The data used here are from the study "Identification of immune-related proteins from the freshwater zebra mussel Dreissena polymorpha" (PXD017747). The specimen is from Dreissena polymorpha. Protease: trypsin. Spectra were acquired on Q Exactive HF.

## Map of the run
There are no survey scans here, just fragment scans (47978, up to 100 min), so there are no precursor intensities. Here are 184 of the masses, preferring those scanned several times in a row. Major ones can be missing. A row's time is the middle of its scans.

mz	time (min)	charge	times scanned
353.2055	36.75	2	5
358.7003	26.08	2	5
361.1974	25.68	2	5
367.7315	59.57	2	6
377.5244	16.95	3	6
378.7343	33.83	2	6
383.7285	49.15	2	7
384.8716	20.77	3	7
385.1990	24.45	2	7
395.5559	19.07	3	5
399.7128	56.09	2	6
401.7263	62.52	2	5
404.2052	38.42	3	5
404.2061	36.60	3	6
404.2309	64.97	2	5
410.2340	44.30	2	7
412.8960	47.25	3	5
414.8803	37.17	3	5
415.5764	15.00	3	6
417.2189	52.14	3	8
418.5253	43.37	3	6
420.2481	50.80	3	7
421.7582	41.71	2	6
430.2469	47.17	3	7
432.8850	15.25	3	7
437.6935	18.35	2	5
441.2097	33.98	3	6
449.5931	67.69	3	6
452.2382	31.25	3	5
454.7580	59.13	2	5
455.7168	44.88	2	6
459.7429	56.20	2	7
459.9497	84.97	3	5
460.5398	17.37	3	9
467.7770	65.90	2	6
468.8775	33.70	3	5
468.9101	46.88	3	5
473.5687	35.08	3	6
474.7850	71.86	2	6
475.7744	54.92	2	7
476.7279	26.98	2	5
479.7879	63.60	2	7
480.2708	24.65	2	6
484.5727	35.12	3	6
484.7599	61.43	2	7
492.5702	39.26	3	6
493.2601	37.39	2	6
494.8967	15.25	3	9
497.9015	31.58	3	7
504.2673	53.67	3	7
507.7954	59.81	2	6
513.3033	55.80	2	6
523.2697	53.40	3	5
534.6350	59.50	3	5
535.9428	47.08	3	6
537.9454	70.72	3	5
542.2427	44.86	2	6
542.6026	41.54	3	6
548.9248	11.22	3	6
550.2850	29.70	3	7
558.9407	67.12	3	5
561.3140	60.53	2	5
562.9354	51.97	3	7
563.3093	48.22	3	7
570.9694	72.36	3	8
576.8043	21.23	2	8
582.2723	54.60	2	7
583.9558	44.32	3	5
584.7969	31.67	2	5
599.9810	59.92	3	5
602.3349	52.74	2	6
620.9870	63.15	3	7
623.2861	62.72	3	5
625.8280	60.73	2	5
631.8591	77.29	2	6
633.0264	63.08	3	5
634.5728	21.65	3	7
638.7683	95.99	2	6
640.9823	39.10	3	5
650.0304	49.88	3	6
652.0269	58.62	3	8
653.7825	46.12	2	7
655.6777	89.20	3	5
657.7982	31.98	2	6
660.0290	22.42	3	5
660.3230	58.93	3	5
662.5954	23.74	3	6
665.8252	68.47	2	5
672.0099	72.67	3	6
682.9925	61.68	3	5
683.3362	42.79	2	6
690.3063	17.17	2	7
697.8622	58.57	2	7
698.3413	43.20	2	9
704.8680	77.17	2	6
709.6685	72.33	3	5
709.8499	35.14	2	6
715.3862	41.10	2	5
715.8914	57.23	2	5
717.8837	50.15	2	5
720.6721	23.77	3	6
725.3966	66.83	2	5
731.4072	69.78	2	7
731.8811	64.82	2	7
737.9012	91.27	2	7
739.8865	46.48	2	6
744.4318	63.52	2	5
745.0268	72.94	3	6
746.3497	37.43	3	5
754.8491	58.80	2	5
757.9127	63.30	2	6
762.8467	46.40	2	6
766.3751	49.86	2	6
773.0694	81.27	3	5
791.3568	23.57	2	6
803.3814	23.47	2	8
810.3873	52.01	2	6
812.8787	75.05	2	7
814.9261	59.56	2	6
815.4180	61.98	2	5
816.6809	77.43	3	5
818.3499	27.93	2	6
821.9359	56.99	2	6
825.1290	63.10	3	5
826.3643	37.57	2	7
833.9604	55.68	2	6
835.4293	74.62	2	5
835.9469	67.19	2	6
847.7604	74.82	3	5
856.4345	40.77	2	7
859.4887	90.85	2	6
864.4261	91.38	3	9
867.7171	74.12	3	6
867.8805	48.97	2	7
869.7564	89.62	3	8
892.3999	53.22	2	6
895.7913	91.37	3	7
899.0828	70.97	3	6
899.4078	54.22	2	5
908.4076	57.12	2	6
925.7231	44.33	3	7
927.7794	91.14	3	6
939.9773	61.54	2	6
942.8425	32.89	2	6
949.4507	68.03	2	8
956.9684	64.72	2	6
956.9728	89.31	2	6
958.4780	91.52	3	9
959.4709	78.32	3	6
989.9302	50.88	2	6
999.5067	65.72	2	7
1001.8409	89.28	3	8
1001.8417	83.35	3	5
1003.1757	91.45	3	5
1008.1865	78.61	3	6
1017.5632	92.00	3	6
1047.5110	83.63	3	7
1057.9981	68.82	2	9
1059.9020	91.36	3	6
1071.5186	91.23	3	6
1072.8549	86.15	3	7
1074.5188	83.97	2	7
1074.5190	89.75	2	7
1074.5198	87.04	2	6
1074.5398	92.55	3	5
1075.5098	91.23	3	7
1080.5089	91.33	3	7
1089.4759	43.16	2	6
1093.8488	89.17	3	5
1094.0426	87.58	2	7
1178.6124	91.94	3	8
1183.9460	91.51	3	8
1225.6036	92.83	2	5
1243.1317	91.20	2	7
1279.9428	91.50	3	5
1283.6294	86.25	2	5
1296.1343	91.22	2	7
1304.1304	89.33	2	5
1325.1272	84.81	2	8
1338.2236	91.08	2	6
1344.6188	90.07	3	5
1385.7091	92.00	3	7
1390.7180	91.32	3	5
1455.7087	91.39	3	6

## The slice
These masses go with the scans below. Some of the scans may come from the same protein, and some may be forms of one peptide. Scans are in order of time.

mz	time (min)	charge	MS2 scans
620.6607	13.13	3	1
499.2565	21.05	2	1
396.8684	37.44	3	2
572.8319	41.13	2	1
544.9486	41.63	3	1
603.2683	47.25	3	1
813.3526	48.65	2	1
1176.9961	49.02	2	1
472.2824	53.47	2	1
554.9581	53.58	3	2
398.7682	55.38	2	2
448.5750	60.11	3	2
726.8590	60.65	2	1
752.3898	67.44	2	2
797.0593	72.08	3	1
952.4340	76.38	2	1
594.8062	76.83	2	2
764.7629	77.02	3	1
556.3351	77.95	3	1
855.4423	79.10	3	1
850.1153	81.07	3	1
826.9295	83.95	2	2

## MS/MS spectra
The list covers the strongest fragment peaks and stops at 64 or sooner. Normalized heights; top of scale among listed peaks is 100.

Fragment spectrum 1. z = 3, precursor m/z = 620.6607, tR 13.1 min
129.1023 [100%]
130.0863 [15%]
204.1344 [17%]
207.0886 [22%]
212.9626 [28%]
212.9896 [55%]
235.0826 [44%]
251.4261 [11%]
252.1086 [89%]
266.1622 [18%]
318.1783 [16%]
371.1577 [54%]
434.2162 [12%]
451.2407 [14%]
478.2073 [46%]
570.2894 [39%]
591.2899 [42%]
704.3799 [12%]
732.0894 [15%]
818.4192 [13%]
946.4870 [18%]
Rank 1: HNHKAPTKQNLLC(+57.02)NGK (very strong, 99%)
From: VWFA domain-containing protein (DPMN_143807, A0A9D4JKC9)
Peak identities: 129.1023 y1-18, 130.0863 y1-17, 204.1344 y2, 235.0826 b2-17, 252.1086 b2, 266.1622 int(HK), 318.1783 y3, 371.1577 b3-18, 451.2407 int(NHKA), 478.2073 y4, 570.2894 b5-18, 591.2899 y5, 704.3799 y6, 818.4192 y7, 946.4870 y8

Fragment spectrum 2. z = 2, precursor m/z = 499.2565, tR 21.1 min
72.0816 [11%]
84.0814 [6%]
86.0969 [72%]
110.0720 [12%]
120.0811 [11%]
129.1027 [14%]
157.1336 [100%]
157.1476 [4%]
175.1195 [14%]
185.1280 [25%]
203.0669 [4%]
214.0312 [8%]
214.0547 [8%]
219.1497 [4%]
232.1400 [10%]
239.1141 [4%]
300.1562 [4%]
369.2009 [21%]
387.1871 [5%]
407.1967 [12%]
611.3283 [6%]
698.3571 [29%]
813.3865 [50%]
Rank 1: AIDSIEHGR (very strong, 99%)
From: VWFA domain-containing protein (DPMN_110612, A0A9D4KCQ4)
Peak identities: 86.0969 L/I immonium, 110.0720 H immonium, 157.1336 a2, 175.1195 y1, 185.1280 b2, 203.0669 int(DS), 232.1400 y2, 300.1562 b3, 369.2009 y3, 387.1871 b4, 407.1967 y7^2, 611.3283 y5, 698.3571 y6, 813.3865 y7

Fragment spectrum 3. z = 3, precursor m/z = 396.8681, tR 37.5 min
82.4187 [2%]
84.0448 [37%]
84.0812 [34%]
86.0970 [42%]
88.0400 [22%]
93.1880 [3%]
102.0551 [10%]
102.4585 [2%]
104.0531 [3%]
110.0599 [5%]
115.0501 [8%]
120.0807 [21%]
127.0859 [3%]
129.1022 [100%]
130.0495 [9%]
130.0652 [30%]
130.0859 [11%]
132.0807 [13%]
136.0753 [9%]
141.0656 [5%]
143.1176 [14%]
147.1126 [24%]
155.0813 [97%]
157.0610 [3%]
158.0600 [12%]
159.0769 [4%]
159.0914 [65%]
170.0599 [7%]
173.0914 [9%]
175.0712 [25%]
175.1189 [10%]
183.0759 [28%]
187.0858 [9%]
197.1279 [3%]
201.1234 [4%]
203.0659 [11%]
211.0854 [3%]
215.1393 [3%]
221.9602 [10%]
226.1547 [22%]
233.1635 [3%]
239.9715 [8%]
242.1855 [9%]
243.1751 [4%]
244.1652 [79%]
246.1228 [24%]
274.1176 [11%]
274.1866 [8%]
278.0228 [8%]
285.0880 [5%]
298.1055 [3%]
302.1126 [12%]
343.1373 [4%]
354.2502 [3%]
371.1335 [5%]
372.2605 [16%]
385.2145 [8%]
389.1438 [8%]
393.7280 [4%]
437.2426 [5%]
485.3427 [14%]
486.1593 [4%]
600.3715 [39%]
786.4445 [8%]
Rank 1: EADSWDLKPK (very strong, 99%)
From: Aspartyl aminopeptidase (DPMN_074403, A0A9D3YJQ0)
Peak identities: 84.0448 E-18 immonium, 84.0812 K-17 immonium, 86.0970 L/I immonium, 88.0400 D immonium, 102.0551 a1, 129.1022 y1-18, 130.0859 y1-17, 147.1126 y1, 159.0914 W immonium, 173.0914 a2, 183.0759 b2-18, 226.1547 y2-18, 243.1751 y4^2, 244.1652 y2, 298.1055 b3-18, 354.2502 y3-18, 371.1335 int(DSW-18), 372.2605 y3, 385.2145 y6-17^2, 389.1438 int(DSW), 393.7280 y6^2, 437.2426 y7^2, 485.3427 y4, 600.3715 y5, 786.4445 y6

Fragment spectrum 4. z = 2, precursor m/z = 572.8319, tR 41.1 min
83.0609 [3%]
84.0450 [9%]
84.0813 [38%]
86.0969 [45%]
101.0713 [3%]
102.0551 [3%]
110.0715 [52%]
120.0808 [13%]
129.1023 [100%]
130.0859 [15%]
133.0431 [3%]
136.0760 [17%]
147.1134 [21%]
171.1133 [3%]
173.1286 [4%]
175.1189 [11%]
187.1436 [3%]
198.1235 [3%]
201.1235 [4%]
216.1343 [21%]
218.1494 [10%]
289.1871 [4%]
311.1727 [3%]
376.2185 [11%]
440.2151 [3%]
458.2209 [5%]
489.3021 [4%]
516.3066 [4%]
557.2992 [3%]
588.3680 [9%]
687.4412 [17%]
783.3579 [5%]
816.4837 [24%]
Rank 1: (+42.01)-ASKEVVLSAAK (very strong, 99%)
From: Aspartyl aminopeptidase (DPMN_074403, A0A9D3YJQ0)
Peak identities: 84.0450 E-18 immonium, 84.0813 K-17 immonium, 86.0969 L/I immonium, 102.0551 E immonium, 129.1023 y1-18, 130.0859 y1-17, 147.1134 y1, 201.1235 y2-17, 218.1494 y2, 289.1871 y3, 311.1727 b3-18, 376.2185 y4, 440.2151 b4-18, 458.2209 b4, 489.3021 y5, 516.3066 y10^2, 557.2992 b5, 588.3680 y6, 687.4412 y7, 816.4837 y8

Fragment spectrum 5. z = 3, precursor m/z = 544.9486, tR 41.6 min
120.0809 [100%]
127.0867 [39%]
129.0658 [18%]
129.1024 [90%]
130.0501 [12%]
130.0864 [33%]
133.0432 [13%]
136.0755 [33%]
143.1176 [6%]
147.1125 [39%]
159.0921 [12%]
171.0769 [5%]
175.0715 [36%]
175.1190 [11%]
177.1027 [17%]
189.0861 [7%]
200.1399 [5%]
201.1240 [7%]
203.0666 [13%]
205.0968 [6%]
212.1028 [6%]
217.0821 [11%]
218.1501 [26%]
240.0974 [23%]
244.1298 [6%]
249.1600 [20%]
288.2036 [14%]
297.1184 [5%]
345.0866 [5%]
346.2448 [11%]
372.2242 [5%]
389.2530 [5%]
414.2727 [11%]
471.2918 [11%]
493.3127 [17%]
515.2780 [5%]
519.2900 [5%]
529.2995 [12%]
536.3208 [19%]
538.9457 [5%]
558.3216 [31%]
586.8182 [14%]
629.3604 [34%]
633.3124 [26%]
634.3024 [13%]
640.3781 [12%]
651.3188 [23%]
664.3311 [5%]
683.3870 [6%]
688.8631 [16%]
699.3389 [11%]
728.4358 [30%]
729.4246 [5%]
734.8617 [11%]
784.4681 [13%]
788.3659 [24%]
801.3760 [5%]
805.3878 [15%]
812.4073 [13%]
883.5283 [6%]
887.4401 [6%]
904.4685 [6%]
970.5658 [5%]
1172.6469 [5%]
Rank 1: QQGFDSSVIRPEAAK (very strong, 99%)
From: VWFA domain-containing protein (DPMN_110612, A0A9D4KCQ4)
Peak identities: 120.0809 F immonium, 129.1024 y1-18, 130.0864 y1-17, 147.1125 y1, 200.1399 y2-18, 201.1240 y2-17, 218.1501 y2, 240.0974 b2-17, 297.1184 b3-17, 515.2780 y5, 529.2995 y10^2, 538.9457 precursor-18^3, 586.8182 y11^2, 688.8631 y13^2, 699.3389 b13-18^2, 734.8617 b14-18^2, 784.4681 y7, 883.5283 y8, 970.5658 y9

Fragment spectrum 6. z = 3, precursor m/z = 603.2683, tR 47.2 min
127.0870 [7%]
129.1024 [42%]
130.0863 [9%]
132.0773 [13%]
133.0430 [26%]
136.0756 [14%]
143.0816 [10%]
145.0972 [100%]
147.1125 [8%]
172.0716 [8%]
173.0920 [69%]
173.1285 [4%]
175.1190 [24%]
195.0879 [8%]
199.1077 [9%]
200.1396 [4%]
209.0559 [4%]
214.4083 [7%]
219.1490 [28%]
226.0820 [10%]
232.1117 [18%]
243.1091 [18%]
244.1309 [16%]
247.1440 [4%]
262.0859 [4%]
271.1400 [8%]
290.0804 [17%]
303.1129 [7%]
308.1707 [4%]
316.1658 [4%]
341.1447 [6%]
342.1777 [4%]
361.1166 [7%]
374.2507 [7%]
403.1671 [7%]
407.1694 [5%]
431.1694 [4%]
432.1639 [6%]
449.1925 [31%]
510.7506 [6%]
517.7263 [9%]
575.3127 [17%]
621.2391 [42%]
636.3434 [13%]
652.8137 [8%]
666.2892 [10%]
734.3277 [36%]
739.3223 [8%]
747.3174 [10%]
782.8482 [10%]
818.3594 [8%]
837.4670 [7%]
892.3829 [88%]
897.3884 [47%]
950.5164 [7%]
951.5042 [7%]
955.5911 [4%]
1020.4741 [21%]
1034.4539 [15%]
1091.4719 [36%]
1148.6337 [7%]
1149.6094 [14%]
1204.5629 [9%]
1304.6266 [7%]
Rank 1: TAAAC(+57.02)ELGHYIGDNC(+57.02)R (very strong, 99%)
From: Uncharacterized protein (DPMN_052485, A0A9D4CJS7)
Peak identities: 133.0430 C(cam) immonium, 136.0756 Y immonium, 143.0816 int(AA), 145.0972 a2, 173.0920 b2, 175.1190 y1, 195.0879 int(GH), 244.1309 b3, 262.0859 int(C(+57.02)E-28), 290.0804 int(C(+57.02)E), 303.1129 int(AAC(+57.02)), 308.1707 int(LGH), 361.1166 int(AC(+57.02)E), 403.1671 int(C(+57.02)EL), 432.1639 y3-17, 449.1925 y3, 517.7263 y8^2, 621.2391 y5, 734.3277 y6, 747.3174 y12^2, 782.8482 y13^2, 818.3594 y14^2, 897.3884 y7, 1034.4539 y8, 1091.4719 y9, 1204.5629 y10

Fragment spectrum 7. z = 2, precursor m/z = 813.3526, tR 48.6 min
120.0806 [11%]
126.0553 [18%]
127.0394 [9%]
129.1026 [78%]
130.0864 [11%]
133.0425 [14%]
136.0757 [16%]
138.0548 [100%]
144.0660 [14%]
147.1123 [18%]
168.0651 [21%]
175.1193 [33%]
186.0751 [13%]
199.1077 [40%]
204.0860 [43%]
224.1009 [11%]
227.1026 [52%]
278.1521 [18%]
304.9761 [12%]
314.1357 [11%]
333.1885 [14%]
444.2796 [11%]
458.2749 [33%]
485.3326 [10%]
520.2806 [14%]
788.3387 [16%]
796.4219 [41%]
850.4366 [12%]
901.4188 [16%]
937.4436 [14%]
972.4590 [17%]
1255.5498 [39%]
Rank 1: no peptide assigned

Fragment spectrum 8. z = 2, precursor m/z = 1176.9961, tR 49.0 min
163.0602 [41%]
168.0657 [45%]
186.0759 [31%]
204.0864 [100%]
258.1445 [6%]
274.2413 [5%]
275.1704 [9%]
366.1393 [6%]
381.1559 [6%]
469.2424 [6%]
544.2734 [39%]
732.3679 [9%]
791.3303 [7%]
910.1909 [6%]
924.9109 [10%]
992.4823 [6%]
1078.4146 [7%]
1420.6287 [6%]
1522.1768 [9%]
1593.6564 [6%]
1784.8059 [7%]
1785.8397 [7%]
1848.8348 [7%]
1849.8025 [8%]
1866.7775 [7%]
Rank 1: GTNTIC(+57.02)LVQC(+57.02)QGDDSC(+57.02)PGDQK (strong, 90%)
From: Kielin/chordin-like protein (DPMN_076864, A0A9D4BNS7)
Peak identities: 258.1445 y2-17, 275.1704 y2, 469.2424 b5-18, 544.2734 y5, 791.3303 y7, 1078.4146 y10, 1593.6564 y14, 1866.7775 y16

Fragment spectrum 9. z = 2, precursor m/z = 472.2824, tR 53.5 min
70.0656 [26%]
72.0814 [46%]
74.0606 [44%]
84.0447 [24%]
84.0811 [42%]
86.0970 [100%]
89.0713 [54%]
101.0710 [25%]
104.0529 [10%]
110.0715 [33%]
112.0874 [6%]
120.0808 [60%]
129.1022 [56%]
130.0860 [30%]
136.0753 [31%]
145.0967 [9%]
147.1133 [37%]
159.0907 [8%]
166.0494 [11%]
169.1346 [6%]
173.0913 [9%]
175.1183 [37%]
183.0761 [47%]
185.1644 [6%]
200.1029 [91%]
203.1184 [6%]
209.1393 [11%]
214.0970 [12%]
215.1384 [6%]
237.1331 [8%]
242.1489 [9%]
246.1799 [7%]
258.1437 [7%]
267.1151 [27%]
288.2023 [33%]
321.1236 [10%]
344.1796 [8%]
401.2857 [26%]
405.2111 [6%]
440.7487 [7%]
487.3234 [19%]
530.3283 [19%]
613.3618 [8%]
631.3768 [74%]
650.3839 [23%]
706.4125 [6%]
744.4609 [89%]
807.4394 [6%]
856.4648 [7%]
Rank 1: AQITELIR (very strong, 99%)
From: Temptin (DPMN_150476, A0A9D4FDE1)
Peak identities: 74.0606 T immonium, 84.0447 E-18 immonium, 86.0970 L/I immonium, 101.0710 Q immonium, 112.0874 R-17 immonium, 175.1183 y1, 183.0761 b2-17, 200.1029 b2, 215.1384 int(IT), 242.1489 int(QI), 288.2023 y2, 344.1796 int(ITE), 401.2857 y3, 530.3283 y4, 613.3618 y5-18, 631.3768 y5, 744.4609 y6

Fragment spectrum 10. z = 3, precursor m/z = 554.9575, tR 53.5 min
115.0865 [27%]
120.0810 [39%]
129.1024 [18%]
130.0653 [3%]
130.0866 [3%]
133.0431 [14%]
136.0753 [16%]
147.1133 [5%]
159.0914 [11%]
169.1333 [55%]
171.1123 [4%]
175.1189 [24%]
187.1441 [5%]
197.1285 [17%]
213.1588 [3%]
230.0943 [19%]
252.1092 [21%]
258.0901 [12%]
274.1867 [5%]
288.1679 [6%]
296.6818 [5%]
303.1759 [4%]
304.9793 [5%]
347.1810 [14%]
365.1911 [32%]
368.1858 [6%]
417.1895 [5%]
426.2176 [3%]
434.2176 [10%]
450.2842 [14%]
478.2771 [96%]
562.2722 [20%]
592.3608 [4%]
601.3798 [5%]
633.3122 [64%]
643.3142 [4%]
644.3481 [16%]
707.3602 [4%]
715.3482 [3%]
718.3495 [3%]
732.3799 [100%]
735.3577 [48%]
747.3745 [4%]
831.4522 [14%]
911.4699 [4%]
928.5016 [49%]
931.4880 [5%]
Rank 1: HNLLPC(+57.02)PVVAQC(+57.02)VR (moderate, 75%) / another sequence or form (very weak, 25%)
Peak identities: 133.0431 C(cam) immonium, 169.1333 int(PV-28), 171.1123 int(VA), 175.1189 y1, 197.1285 int(PV), 230.0943 int(PC(+57.02)-28), 252.1092 b2, 258.0901 int(PC(+57.02)), 274.1867 y2, 288.1679 b5^2, 347.1810 b3-18, 365.1911 b3, 368.1858 b6^2, 417.1895 y3-17, 434.2176 y3, 450.2842 a4, 478.2771 b4, 562.2722 y4, 633.3122 y5, 707.3602 a6, 715.3482 y6-17, 732.3799 y6, 735.3577 b6, 831.4522 y7, 911.4699 y8-17, 928.5016 y8, 931.4880 b8

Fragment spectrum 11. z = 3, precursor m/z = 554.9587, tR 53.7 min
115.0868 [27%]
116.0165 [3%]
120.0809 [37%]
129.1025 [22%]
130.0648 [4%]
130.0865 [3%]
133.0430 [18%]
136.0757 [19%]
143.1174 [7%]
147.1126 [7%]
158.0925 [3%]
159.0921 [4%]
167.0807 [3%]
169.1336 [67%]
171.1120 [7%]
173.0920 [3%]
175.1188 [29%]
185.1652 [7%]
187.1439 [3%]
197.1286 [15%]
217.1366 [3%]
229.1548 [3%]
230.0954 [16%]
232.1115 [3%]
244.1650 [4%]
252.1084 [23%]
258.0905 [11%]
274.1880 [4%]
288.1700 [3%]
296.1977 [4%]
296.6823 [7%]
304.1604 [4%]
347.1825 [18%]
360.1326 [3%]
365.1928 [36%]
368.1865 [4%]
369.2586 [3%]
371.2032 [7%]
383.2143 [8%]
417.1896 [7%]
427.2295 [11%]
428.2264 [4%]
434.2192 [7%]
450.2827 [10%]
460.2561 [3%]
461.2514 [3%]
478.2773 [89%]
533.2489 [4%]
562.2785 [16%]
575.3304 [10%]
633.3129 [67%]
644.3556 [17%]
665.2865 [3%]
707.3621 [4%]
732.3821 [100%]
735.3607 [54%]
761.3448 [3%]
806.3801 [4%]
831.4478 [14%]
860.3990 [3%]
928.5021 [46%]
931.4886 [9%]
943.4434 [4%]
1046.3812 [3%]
Rank 1: HNLLPC(+57.02)PVVAQC(+57.02)VR (moderate, 75%) / another sequence or form (very weak, 25%)
Peak identities: 133.0430 C(cam) immonium, 143.1174 int(VA-28), 158.0925 y1-17, 169.1336 int(PV-28), 171.1120 int(VA), 175.1188 y1, 197.1286 int(PV), 230.0954 int(PC(+57.02)-28), 252.1084 b2, 258.0905 int(PC(+57.02)), 274.1880 y2, 288.1700 b5^2, 296.1977 int(PVV), 347.1825 b3-18, 360.1326 int(AQC(+57.02)), 365.1928 b3, 368.1865 b6^2, 417.1896 y3-17, 434.2192 y3, 450.2827 a4, 461.2514 b4-17, 478.2773 b4, 562.2785 y4, 575.3304 b5, 633.3129 y5, 707.3621 a6, 732.3821 y6, 735.3607 b6, 831.4478 y7, 928.5021 y8, 931.4886 b8

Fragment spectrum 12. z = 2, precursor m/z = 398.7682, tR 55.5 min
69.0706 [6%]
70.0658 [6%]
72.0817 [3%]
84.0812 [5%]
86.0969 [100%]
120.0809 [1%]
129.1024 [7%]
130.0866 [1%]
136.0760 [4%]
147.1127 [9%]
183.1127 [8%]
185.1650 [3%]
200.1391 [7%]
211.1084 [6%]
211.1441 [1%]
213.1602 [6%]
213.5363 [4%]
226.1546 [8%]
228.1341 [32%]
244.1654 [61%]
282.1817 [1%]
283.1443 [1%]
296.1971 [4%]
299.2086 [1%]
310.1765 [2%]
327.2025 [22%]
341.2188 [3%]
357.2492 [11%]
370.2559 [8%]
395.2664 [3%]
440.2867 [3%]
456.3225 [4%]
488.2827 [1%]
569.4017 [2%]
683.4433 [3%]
Rank 1: INIVIPK (very strong, 99%)
From: VWFA domain-containing protein (DPMN_143807, A0A9D4JKC9)
Peak identities: 70.0658 P immonium, 72.0817 V immonium, 84.0812 K-17 immonium, 86.0969 L/I immonium, 129.1024 y1-18, 130.0866 y1-17, 147.1127 y1, 185.1650 int(IV-28), 200.1391 a2, 211.1084 b2-17, 211.1441 int(IP), 213.1602 int(IV), 226.1546 y2-18, 228.1341 b2, 244.1654 y2, 327.2025 int(NIV), 341.2188 b3, 357.2492 y3, 440.2867 b4, 456.3225 y4, 569.4017 y5, 683.4433 y6

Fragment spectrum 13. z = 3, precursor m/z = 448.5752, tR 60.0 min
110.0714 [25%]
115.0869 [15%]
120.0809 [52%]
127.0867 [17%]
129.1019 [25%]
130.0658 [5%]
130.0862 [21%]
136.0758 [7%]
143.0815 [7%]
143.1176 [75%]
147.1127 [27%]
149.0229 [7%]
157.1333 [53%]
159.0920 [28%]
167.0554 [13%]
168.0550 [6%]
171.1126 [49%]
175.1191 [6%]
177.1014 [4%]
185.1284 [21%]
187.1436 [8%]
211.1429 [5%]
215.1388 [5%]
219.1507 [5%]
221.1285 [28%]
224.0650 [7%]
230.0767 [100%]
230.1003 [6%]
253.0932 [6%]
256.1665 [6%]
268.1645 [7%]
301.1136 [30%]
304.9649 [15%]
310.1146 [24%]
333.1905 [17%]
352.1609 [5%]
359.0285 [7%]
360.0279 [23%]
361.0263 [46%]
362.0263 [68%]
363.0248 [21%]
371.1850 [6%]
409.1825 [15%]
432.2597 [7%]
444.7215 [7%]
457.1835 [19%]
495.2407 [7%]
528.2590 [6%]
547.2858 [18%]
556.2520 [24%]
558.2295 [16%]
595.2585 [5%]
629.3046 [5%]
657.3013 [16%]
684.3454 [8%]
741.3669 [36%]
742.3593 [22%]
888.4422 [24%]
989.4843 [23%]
Rank 1: VAALTFGHDVWK (very strong, 99%)
From: VWFA domain-containing protein (DPMN_110612, A0A9D4KCQ4)
Peak identities: 110.0714 H immonium, 120.0809 F immonium, 129.1019 y1-18, 130.0862 y1-17, 143.1176 a2, 147.1127 y1, 159.0920 W immonium, 171.1126 b2, 256.1665 int(AAL), 310.1146 int(GHD), 333.1905 y2, 352.1609 int(HDV), 371.1850 y6^2, 409.1825 int(GHDV), 432.2597 y3, 444.7215 y7^2, 457.1835 int(FGHD), 495.2407 y8^2, 547.2858 y4, 684.3454 y5, 741.3669 y6, 888.4422 y7, 989.4843 y8

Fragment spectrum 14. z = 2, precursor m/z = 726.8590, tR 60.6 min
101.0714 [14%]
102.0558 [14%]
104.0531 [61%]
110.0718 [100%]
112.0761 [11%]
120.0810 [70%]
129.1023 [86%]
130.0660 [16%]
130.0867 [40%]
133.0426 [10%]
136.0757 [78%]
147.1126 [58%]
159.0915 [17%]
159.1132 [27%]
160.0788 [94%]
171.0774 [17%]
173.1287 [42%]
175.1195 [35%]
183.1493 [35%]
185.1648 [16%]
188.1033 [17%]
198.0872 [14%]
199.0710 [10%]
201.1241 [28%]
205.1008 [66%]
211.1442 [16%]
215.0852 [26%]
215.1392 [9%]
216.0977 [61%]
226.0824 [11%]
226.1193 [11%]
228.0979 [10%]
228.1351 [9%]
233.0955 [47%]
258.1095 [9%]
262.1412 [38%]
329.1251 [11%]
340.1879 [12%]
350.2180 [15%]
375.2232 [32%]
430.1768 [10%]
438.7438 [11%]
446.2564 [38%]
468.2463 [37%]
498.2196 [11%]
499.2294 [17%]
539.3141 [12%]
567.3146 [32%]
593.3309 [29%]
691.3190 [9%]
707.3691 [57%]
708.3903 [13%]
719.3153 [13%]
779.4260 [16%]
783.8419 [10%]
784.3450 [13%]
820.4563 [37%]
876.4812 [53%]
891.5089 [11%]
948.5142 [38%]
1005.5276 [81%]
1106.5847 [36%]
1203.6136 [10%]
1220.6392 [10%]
Rank 1: MTNTGGAINFALDK (very strong, 99%)
From: VWFA domain-containing protein (DPMN_110612, A0A9D4KCQ4)
Peak identities: 104.0531 M immonium, 120.0810 F immonium, 129.1023 y1-18, 130.0867 y1-17, 147.1126 y1, 188.1033 int(TN-28), 198.0872 int(TN-18), 205.1008 a2, 215.0852 b2-18, 216.0977 int(TN), 228.1351 int(IN), 233.0955 b2, 262.1412 y2, 329.1251 b3-18, 375.2232 y3, 430.1768 b4-18, 446.2564 y4, 593.3309 y5, 707.3691 y6, 820.4563 y7, 891.5089 y8, 948.5142 y9, 1005.5276 y10, 1106.5847 y11, 1203.6136 y12-17, 1220.6392 y12

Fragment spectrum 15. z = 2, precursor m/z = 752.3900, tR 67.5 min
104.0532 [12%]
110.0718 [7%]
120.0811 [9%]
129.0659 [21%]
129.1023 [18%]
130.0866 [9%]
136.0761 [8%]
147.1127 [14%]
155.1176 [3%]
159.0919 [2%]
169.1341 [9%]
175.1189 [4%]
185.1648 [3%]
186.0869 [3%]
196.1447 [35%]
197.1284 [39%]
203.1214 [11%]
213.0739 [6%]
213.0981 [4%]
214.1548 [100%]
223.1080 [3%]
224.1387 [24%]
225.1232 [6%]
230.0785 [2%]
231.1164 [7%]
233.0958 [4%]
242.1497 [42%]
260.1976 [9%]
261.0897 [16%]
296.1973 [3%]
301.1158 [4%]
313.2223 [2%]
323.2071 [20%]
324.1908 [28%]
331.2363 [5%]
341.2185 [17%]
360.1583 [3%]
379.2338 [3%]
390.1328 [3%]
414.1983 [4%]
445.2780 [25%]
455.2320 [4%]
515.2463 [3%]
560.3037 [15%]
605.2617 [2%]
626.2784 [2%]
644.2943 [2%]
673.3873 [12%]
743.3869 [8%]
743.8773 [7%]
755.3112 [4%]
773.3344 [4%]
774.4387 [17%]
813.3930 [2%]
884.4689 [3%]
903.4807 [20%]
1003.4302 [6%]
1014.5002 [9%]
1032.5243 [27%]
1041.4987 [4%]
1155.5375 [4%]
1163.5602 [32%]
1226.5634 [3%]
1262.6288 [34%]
Rank 1: QIVMEETLDNAIK (very strong, 99%)
From: C1q domain-containing protein (DPMN_135949, A0A9D4JG89)
Peak identities: 104.0532 M immonium, 129.1023 y1-18, 130.0866 y1-17, 147.1127 y1, 186.0869 int(NA), 203.1214 int(VM-28), 214.1548 a2, 224.1387 b2-18, 225.1232 b2-17, 230.0785 int(DN), 231.1164 int(VM), 233.0958 int(ME-28), 242.1497 b2, 260.1976 y2, 261.0897 int(ME), 301.1158 int(DNA), 313.2223 a3, 323.2071 b3-18, 324.1908 b3-17, 331.2363 y3, 341.2185 b3, 360.1583 int(VME), 390.1328 int(MEE), 414.1983 int(LDNA), 445.2780 y4, 455.2320 b4-17, 560.3037 y5, 673.3873 y6, 743.3869 precursor-18^2, 743.8773 precursor-17^2, 774.4387 y7, 903.4807 y8, 1014.5002 y9-18, 1032.5243 y9, 1041.4987 b9-18, 1155.5375 b10-18, 1163.5602 y10, 1226.5634 b11-18, 1262.6288 y11

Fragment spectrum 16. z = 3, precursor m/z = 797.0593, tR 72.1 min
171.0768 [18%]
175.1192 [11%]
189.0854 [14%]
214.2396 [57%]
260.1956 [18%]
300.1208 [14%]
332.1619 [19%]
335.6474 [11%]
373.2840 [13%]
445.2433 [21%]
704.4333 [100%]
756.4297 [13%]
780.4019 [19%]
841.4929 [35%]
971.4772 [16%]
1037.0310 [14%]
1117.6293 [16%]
Rank 1: STEC(+57.02)GKEGLYM(+15.99)YLHPSFLLK (strong, 90%)
From: VWFA domain-containing protein (DPMN_143807, A0A9D4JKC9)
Peak identities: 171.0768 b2-18, 189.0854 b2, 260.1956 y2, 300.1208 b3-18, 332.1619 int(PSF), 373.2840 y3, 445.2433 int(PSFL), 704.4333 y6, 841.4929 y7, 1117.6293 y9

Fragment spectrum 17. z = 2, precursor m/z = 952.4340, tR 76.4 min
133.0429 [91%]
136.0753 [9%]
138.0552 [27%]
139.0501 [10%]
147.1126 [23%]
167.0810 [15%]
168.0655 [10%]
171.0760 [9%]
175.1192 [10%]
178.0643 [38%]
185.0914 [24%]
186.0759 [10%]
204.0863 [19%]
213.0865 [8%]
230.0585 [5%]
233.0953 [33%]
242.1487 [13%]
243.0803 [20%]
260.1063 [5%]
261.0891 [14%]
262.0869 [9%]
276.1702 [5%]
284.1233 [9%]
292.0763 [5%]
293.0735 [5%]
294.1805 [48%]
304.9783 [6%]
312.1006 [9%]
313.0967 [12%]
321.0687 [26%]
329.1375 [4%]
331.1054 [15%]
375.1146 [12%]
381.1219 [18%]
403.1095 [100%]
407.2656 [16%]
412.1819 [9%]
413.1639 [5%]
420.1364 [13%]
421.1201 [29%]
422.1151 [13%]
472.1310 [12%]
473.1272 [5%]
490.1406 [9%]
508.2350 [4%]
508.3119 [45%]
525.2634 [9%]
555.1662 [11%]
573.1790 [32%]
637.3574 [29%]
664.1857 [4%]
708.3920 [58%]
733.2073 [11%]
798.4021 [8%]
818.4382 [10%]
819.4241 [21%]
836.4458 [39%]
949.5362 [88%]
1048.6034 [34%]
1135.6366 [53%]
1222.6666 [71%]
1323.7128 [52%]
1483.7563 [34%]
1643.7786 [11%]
Rank 1: EMC(+57.02)C(+57.02)TSSVLQAETLFK (very strong, 99%)
From: Aspartyl aminopeptidase (DPMN_074403, A0A9D3YJQ0)
Peak identities: 133.0429 C(cam) immonium, 147.1126 y1, 233.0953 a2, 242.1487 int(LQ), 243.0803 b2-18, 261.0891 b2, 262.0869 int(C(+57.02)T), 276.1702 y2-18, 292.0763 int(MC(+57.02)), 293.0735 int(C(+57.02)C(+57.02)-28), 294.1805 y2, 321.0687 int(C(+57.02)C(+57.02)), 403.1095 b3-18, 407.2656 y3, 421.1201 b3, 422.1151 int(C(+57.02)C(+57.02)T), 508.3119 y4, 637.3574 y5, 664.1857 b5-18, 708.3920 y6, 818.4382 y7-18, 819.4241 y7-17, 836.4458 y7, 949.5362 y8, 1048.6034 y9, 1135.6366 y10, 1222.6666 y11, 1323.7128 y12, 1483.7563 y13, 1643.7786 y14

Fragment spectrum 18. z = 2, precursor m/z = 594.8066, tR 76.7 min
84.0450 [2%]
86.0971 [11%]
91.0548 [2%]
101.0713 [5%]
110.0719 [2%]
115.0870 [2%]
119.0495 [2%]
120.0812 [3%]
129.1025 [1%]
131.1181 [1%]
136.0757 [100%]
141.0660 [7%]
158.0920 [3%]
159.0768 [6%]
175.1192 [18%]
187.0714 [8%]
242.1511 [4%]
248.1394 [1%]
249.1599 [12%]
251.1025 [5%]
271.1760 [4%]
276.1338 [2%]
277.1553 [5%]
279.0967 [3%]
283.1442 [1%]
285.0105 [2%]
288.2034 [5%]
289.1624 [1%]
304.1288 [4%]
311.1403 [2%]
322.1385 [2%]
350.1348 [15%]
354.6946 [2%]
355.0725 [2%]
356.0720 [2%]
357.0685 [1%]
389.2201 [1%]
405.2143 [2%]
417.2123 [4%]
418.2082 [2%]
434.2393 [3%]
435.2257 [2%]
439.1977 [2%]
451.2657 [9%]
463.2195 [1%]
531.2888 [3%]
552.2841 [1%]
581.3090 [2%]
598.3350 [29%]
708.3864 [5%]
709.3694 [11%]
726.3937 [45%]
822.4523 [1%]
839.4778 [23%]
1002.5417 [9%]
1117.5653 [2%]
Rank 1: no confident match

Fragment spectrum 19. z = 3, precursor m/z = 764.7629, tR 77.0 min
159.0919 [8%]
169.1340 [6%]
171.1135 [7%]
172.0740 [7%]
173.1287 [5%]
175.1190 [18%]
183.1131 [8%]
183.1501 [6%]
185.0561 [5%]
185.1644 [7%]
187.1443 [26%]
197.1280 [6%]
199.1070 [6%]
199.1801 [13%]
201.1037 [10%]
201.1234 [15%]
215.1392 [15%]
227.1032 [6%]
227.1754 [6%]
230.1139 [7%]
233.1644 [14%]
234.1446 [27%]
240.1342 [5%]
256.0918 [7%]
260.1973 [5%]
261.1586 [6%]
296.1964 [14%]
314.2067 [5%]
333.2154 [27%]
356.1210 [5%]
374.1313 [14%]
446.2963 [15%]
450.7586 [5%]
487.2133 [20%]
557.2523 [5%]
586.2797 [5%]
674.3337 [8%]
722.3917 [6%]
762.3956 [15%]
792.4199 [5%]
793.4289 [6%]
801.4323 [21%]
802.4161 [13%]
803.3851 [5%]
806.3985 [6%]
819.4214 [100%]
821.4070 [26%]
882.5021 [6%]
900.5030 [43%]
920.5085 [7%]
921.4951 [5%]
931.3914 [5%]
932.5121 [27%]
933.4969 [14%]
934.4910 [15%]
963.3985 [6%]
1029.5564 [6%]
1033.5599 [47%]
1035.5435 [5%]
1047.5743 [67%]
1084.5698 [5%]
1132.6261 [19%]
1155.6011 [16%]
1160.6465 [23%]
Rank 1: LLKTESEVFIVTLGNSDIVSK (very strong, 99%)
From: VWFA domain-containing protein (DPMN_110612, A0A9D4KCQ4)
Peak identities: 169.1340 b3-18^2, 171.1135 int(LG), 173.1287 int(VT-28), 183.1131 int(VT-18), 199.1801 a2, 201.1234 int(VT), 215.1392 y4-17^2, 227.1754 b2, 233.1644 int(FI-28), 234.1446 y2, 261.1586 int(FI), 296.1964 int(IVT-18), 314.2067 int(IVT), 333.2154 y3, 374.1313 int(GNSD), 446.2963 y4, 450.7586 b8^2, 762.3956 y7, 801.4323 b7, 819.4214 y8, 882.5021 b8-18, 900.5030 b8, 932.5121 y9, 1029.5564 b9-18, 1033.5599 y10, 1047.5743 b9, 1132.6261 y11, 1160.6465 b10

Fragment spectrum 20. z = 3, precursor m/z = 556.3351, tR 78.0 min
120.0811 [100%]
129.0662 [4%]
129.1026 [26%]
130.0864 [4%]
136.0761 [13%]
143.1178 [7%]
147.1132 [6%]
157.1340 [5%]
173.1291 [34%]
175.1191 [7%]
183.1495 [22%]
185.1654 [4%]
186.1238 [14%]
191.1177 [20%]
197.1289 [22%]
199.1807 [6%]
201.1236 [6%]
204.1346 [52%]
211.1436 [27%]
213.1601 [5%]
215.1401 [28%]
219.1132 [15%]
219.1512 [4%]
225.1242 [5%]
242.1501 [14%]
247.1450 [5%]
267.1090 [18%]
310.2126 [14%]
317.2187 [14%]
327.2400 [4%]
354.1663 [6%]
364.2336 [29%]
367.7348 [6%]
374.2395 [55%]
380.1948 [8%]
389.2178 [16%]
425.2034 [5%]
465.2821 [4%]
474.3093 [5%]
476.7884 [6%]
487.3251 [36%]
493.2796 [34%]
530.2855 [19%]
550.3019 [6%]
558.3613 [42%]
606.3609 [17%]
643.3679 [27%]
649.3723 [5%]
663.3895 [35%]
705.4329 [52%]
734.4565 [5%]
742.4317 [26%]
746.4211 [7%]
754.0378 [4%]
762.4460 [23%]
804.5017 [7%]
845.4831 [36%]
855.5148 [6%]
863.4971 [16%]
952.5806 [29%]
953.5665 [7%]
Rank 1: LIHELGVTVFAIGIGK (very strong, 99%)
From: VWFA domain-containing protein (DPMN_110612, A0A9D4KCQ4)
Peak identities: 120.0811 F immonium, 129.1026 y1-18, 130.0864 y1-17, 147.1132 y1, 173.1291 int(VT-28), 186.1238 y2-18, 191.1177 int(FA-28), 199.1807 a2, 201.1236 int(VT), 204.1346 y2, 219.1132 int(FA), 242.1501 int(AIG), 247.1450 b4^2, 267.1090 int(HE), 317.2187 y3, 364.2336 b3, 374.2395 y4, 380.1948 int(IHE), 389.2178 int(FAIG), 465.2821 a4, 487.3251 y5, 493.2796 b4, 558.3613 y6, 606.3609 b5, 643.3679 y13-18^2, 663.3895 b6, 705.4329 y7, 734.4565 a7, 762.4460 b7, 804.5017 y8, 845.4831 b8-18, 863.4971 b8

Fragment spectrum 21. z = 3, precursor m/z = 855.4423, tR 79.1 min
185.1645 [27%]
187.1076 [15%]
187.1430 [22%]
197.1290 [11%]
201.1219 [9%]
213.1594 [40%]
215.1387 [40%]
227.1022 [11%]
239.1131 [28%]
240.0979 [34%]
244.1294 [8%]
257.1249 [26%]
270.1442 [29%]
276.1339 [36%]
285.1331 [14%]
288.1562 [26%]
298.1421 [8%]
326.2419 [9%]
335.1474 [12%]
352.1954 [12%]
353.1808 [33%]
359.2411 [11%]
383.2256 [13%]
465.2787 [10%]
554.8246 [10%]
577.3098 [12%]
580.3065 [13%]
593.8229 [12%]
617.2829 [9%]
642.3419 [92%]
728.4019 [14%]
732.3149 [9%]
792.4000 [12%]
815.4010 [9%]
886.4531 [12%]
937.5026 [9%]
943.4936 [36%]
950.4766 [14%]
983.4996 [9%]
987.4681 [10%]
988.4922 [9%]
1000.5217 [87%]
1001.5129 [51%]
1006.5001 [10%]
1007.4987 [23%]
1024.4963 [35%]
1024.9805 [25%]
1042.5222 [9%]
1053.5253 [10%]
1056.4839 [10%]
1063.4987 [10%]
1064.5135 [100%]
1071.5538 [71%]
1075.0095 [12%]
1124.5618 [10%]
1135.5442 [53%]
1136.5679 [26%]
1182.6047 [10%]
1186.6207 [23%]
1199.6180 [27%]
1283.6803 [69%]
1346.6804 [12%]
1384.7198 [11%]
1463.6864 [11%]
Rank 1: QQILDKLDSIFQAGGGTNTAM(+15.99)ALR (strong, 90%)
From: VWFA domain-containing protein (DPMN_110612, A0A9D4KCQ4)
Peak identities: 239.1131 b2-18, 240.0979 b2-17, 257.1249 b2, 352.1954 b3-18, 353.1808 b3-17, 359.2411 y3, 465.2787 b4-18, 577.3098 y5, 580.3065 b5-18, 642.3419 b11-18^2, 728.4019 y7-64, 792.4000 y7, 937.5026 b8-17, 943.4936 y10-64, 950.4766 y9, 1000.5217 y11-64, 1007.4987 y10, 1064.5135 y11, 1071.5538 y12-64, 1135.5442 y12, 1186.6207 b23-18^2, 1199.6180 y13-64, 1283.6803 b11-18, 1346.6804 y14-64

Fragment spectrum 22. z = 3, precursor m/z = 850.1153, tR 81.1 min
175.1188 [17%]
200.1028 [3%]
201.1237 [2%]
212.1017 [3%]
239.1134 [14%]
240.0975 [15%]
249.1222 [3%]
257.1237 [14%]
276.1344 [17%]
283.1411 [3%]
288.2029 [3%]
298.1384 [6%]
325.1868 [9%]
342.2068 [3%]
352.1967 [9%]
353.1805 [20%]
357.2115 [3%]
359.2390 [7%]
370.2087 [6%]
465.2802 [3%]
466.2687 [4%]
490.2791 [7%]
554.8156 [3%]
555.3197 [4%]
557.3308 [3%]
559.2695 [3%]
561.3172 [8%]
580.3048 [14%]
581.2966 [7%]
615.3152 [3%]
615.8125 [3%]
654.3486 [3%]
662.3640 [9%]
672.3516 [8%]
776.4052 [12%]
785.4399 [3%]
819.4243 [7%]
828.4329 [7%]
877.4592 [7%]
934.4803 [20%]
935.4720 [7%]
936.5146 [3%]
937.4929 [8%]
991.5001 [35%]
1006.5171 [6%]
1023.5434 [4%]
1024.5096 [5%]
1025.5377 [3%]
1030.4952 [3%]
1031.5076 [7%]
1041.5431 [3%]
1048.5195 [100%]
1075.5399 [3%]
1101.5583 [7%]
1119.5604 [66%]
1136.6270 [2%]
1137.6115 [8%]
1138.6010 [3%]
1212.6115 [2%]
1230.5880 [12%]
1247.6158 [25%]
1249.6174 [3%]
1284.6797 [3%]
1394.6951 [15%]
Relative to scan 21, this peptide measures about 15.98 Da lighter. Shared peaks include scan 21's b2 and y3. Moved by the same mass: scan 21's y5 to 561.3172, y7 to 776.4052, y9 to 934.4803, y10 to 991.5001, y11 to 1048.5195.
Rank 1: QQILDKLDSIFQAGGGTNTAMALR (very strong, 99%)
From: VWFA domain-containing protein (DPMN_110612, A0A9D4KCQ4)
Peak identities: 175.1188 y1, 200.1028 int(QA), 201.1237 int(SI), 239.1134 b2-18, 240.0975 b2-17, 257.1237 b2, 276.1344 int(FQ), 288.2029 y2, 352.1967 b3-18, 353.1805 b3-17, 357.2115 int(LDK), 359.2390 y3, 370.2087 b3, 465.2802 b4-18, 466.2687 b4-17, 490.2791 y4, 561.3172 y5, 580.3048 b5-18, 581.2966 b5-17, 662.3640 y6, 776.4052 y7, 877.4592 y8, 934.4803 y9, 935.4720 b18-17^2, 936.5146 b8-18, 937.4929 b8-17, 991.5001 y10, 1023.5434 b9-18, 1024.5096 y20-18^2, 1030.4952 y11-18, 1041.5431 b9, 1048.5195 y11, 1101.5583 y12-18, 1119.5604 y12, 1136.6270 b10-18, 1137.6115 b10-17, 1230.5880 y13-17, 1247.6158 y13, 1284.6797 b11-17, 1394.6951 y14

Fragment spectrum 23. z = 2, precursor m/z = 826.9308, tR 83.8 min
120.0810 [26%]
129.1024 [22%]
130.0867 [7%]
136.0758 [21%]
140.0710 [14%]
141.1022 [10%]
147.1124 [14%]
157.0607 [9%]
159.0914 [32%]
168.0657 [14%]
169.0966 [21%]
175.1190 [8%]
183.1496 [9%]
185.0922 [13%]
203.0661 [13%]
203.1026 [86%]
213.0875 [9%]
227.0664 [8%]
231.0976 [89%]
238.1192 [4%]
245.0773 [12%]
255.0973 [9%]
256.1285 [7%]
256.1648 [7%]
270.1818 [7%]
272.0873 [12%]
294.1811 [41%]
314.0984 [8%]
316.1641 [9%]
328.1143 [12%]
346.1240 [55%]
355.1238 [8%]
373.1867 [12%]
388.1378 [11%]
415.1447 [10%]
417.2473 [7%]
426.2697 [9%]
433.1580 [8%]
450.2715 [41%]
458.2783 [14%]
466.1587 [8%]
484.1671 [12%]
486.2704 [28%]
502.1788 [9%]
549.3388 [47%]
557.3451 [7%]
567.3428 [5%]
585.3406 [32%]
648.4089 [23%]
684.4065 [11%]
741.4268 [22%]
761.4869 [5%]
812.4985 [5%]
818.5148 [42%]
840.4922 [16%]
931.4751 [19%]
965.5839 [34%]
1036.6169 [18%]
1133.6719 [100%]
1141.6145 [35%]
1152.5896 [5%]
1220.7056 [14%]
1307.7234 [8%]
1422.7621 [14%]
Rank 1: TEDSSPAFGLVVGVFK (moderate, 75%) / another sequence or form (very weak, 25%)
Peak identities: 120.0810 F immonium, 129.1024 y1-18, 130.0867 y1-17, 141.1022 int(PA-28), 147.1124 y1, 169.0966 int(PA), 185.0922 int(SP), 203.0661 int(DS), 203.1026 a2, 213.0875 b2-18, 227.0664 int(ED-18), 231.0976 b2, 238.1192 int(SPA-18), 245.0773 int(ED), 256.1285 int(SPA), 256.1648 int(VVG), 270.1818 int(GLV), 294.1811 y2, 316.1641 int(PAF), 328.1143 b3-18, 346.1240 b3, 373.1867 int(PAFG), 415.1447 b4-18, 417.2473 int(FGLV), 433.1580 b4, 450.2715 y4, 486.2704 int(PAFGL), 502.1788 b5-18, 549.3388 y5, 567.3428 y11^2, 585.3406 int(PAFGLV), 648.4089 y6, 761.4869 y7, 818.5148 y8, 965.5839 y9, 1036.6169 y10, 1133.6719 y11, 1220.7056 y12, 1307.7234 y13, 1422.7621 y14

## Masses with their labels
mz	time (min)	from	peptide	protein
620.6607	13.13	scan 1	HNHKAPTKQNLLC(+57.02)NGK	VWFA domain-containing protein (A0A9D4JKC9)
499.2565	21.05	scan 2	AIDSIEHGR	VWFA domain-containing protein (A0A9D4KCQ4)
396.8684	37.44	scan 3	EADSWDLKPK	Aspartyl aminopeptidase (A0A9D3YJQ0)
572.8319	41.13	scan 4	(+42.01)-ASKEVVLSAAK	Aspartyl aminopeptidase (A0A9D3YJQ0)
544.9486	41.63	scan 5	QQGFDSSVIRPEAAK	VWFA domain-containing protein (A0A9D4KCQ4)
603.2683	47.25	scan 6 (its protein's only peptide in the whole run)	TAAAC(+57.02)ELGHYIGDNC(+57.02)R	Uncharacterized protein (A0A9D4CJS7) (rests on one peptide)
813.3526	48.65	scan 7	unknown	-
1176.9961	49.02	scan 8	GTNTIC(+57.02)LVQC(+57.02)QGDDSC(+57.02)PGDQK	Kielin/chordin-like protein (A0A9D4BNS7)
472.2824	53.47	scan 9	AQITELIR	Temptin (A0A9D4FDE1)
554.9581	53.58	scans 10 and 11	HNLLPC(+57.02)PVVAQC(+57.02)VR (uncertain)	-
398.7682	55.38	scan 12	INIVIPK	VWFA domain-containing protein (A0A9D4JKC9)
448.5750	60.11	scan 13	VAALTFGHDVWK	VWFA domain-containing protein (A0A9D4KCQ4)
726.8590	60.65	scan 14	MTNTGGAINFALDK	VWFA domain-containing protein (A0A9D4KCQ4)
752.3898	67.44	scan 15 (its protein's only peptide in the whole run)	QIVMEETLDNAIK	C1q domain-containing protein (A0A9D4JG89) (rests on one peptide)
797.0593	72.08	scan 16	STEC(+57.02)GKEGLYM(+15.99)YLHPSFLLK	VWFA domain-containing protein (A0A9D4JKC9)
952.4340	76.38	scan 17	EMC(+57.02)C(+57.02)TSSVLQAETLFK	Aspartyl aminopeptidase (A0A9D3YJQ0)
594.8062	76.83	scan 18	unknown	-
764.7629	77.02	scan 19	LLKTESEVFIVTLGNSDIVSK	VWFA domain-containing protein (A0A9D4KCQ4)
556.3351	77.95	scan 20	LIHELGVTVFAIGIGK	VWFA domain-containing protein (A0A9D4KCQ4)
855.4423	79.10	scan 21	QQILDKLDSIFQAGGGTNTAM(+15.99)ALR	VWFA domain-containing protein (A0A9D4KCQ4)
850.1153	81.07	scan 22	QQILDKLDSIFQAGGGTNTAMALR	VWFA domain-containing protein (A0A9D4KCQ4)
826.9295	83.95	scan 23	TEDSSPAFGLVVGVFK (uncertain)	-

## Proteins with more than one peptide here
- Scans 1, 12 and 16: 3 peptides of VWFA domain-containing protein (DPMN_143807, A0A9D4JKC9). These scans cover residues 71-77, 111-130 and 252-267 of its 908 residues.
- Scans 2, 5, 13, 14, 19, 20, 21 and 22: 7 peptides of VWFA domain-containing protein (DPMN_110612, A0A9D4KCQ4). These scans cover residues 68-79, 95-103, 106-119, 305-328, 332-346, 368-383 and 564-584 of its 633 residues.
- Scans 3, 4 and 17: 3 peptides of Aspartyl aminopeptidase (DPMN_074403, A0A9D3YJQ0). These scans cover residues 2-12, 45-54 and 440-455 of its 470 residues.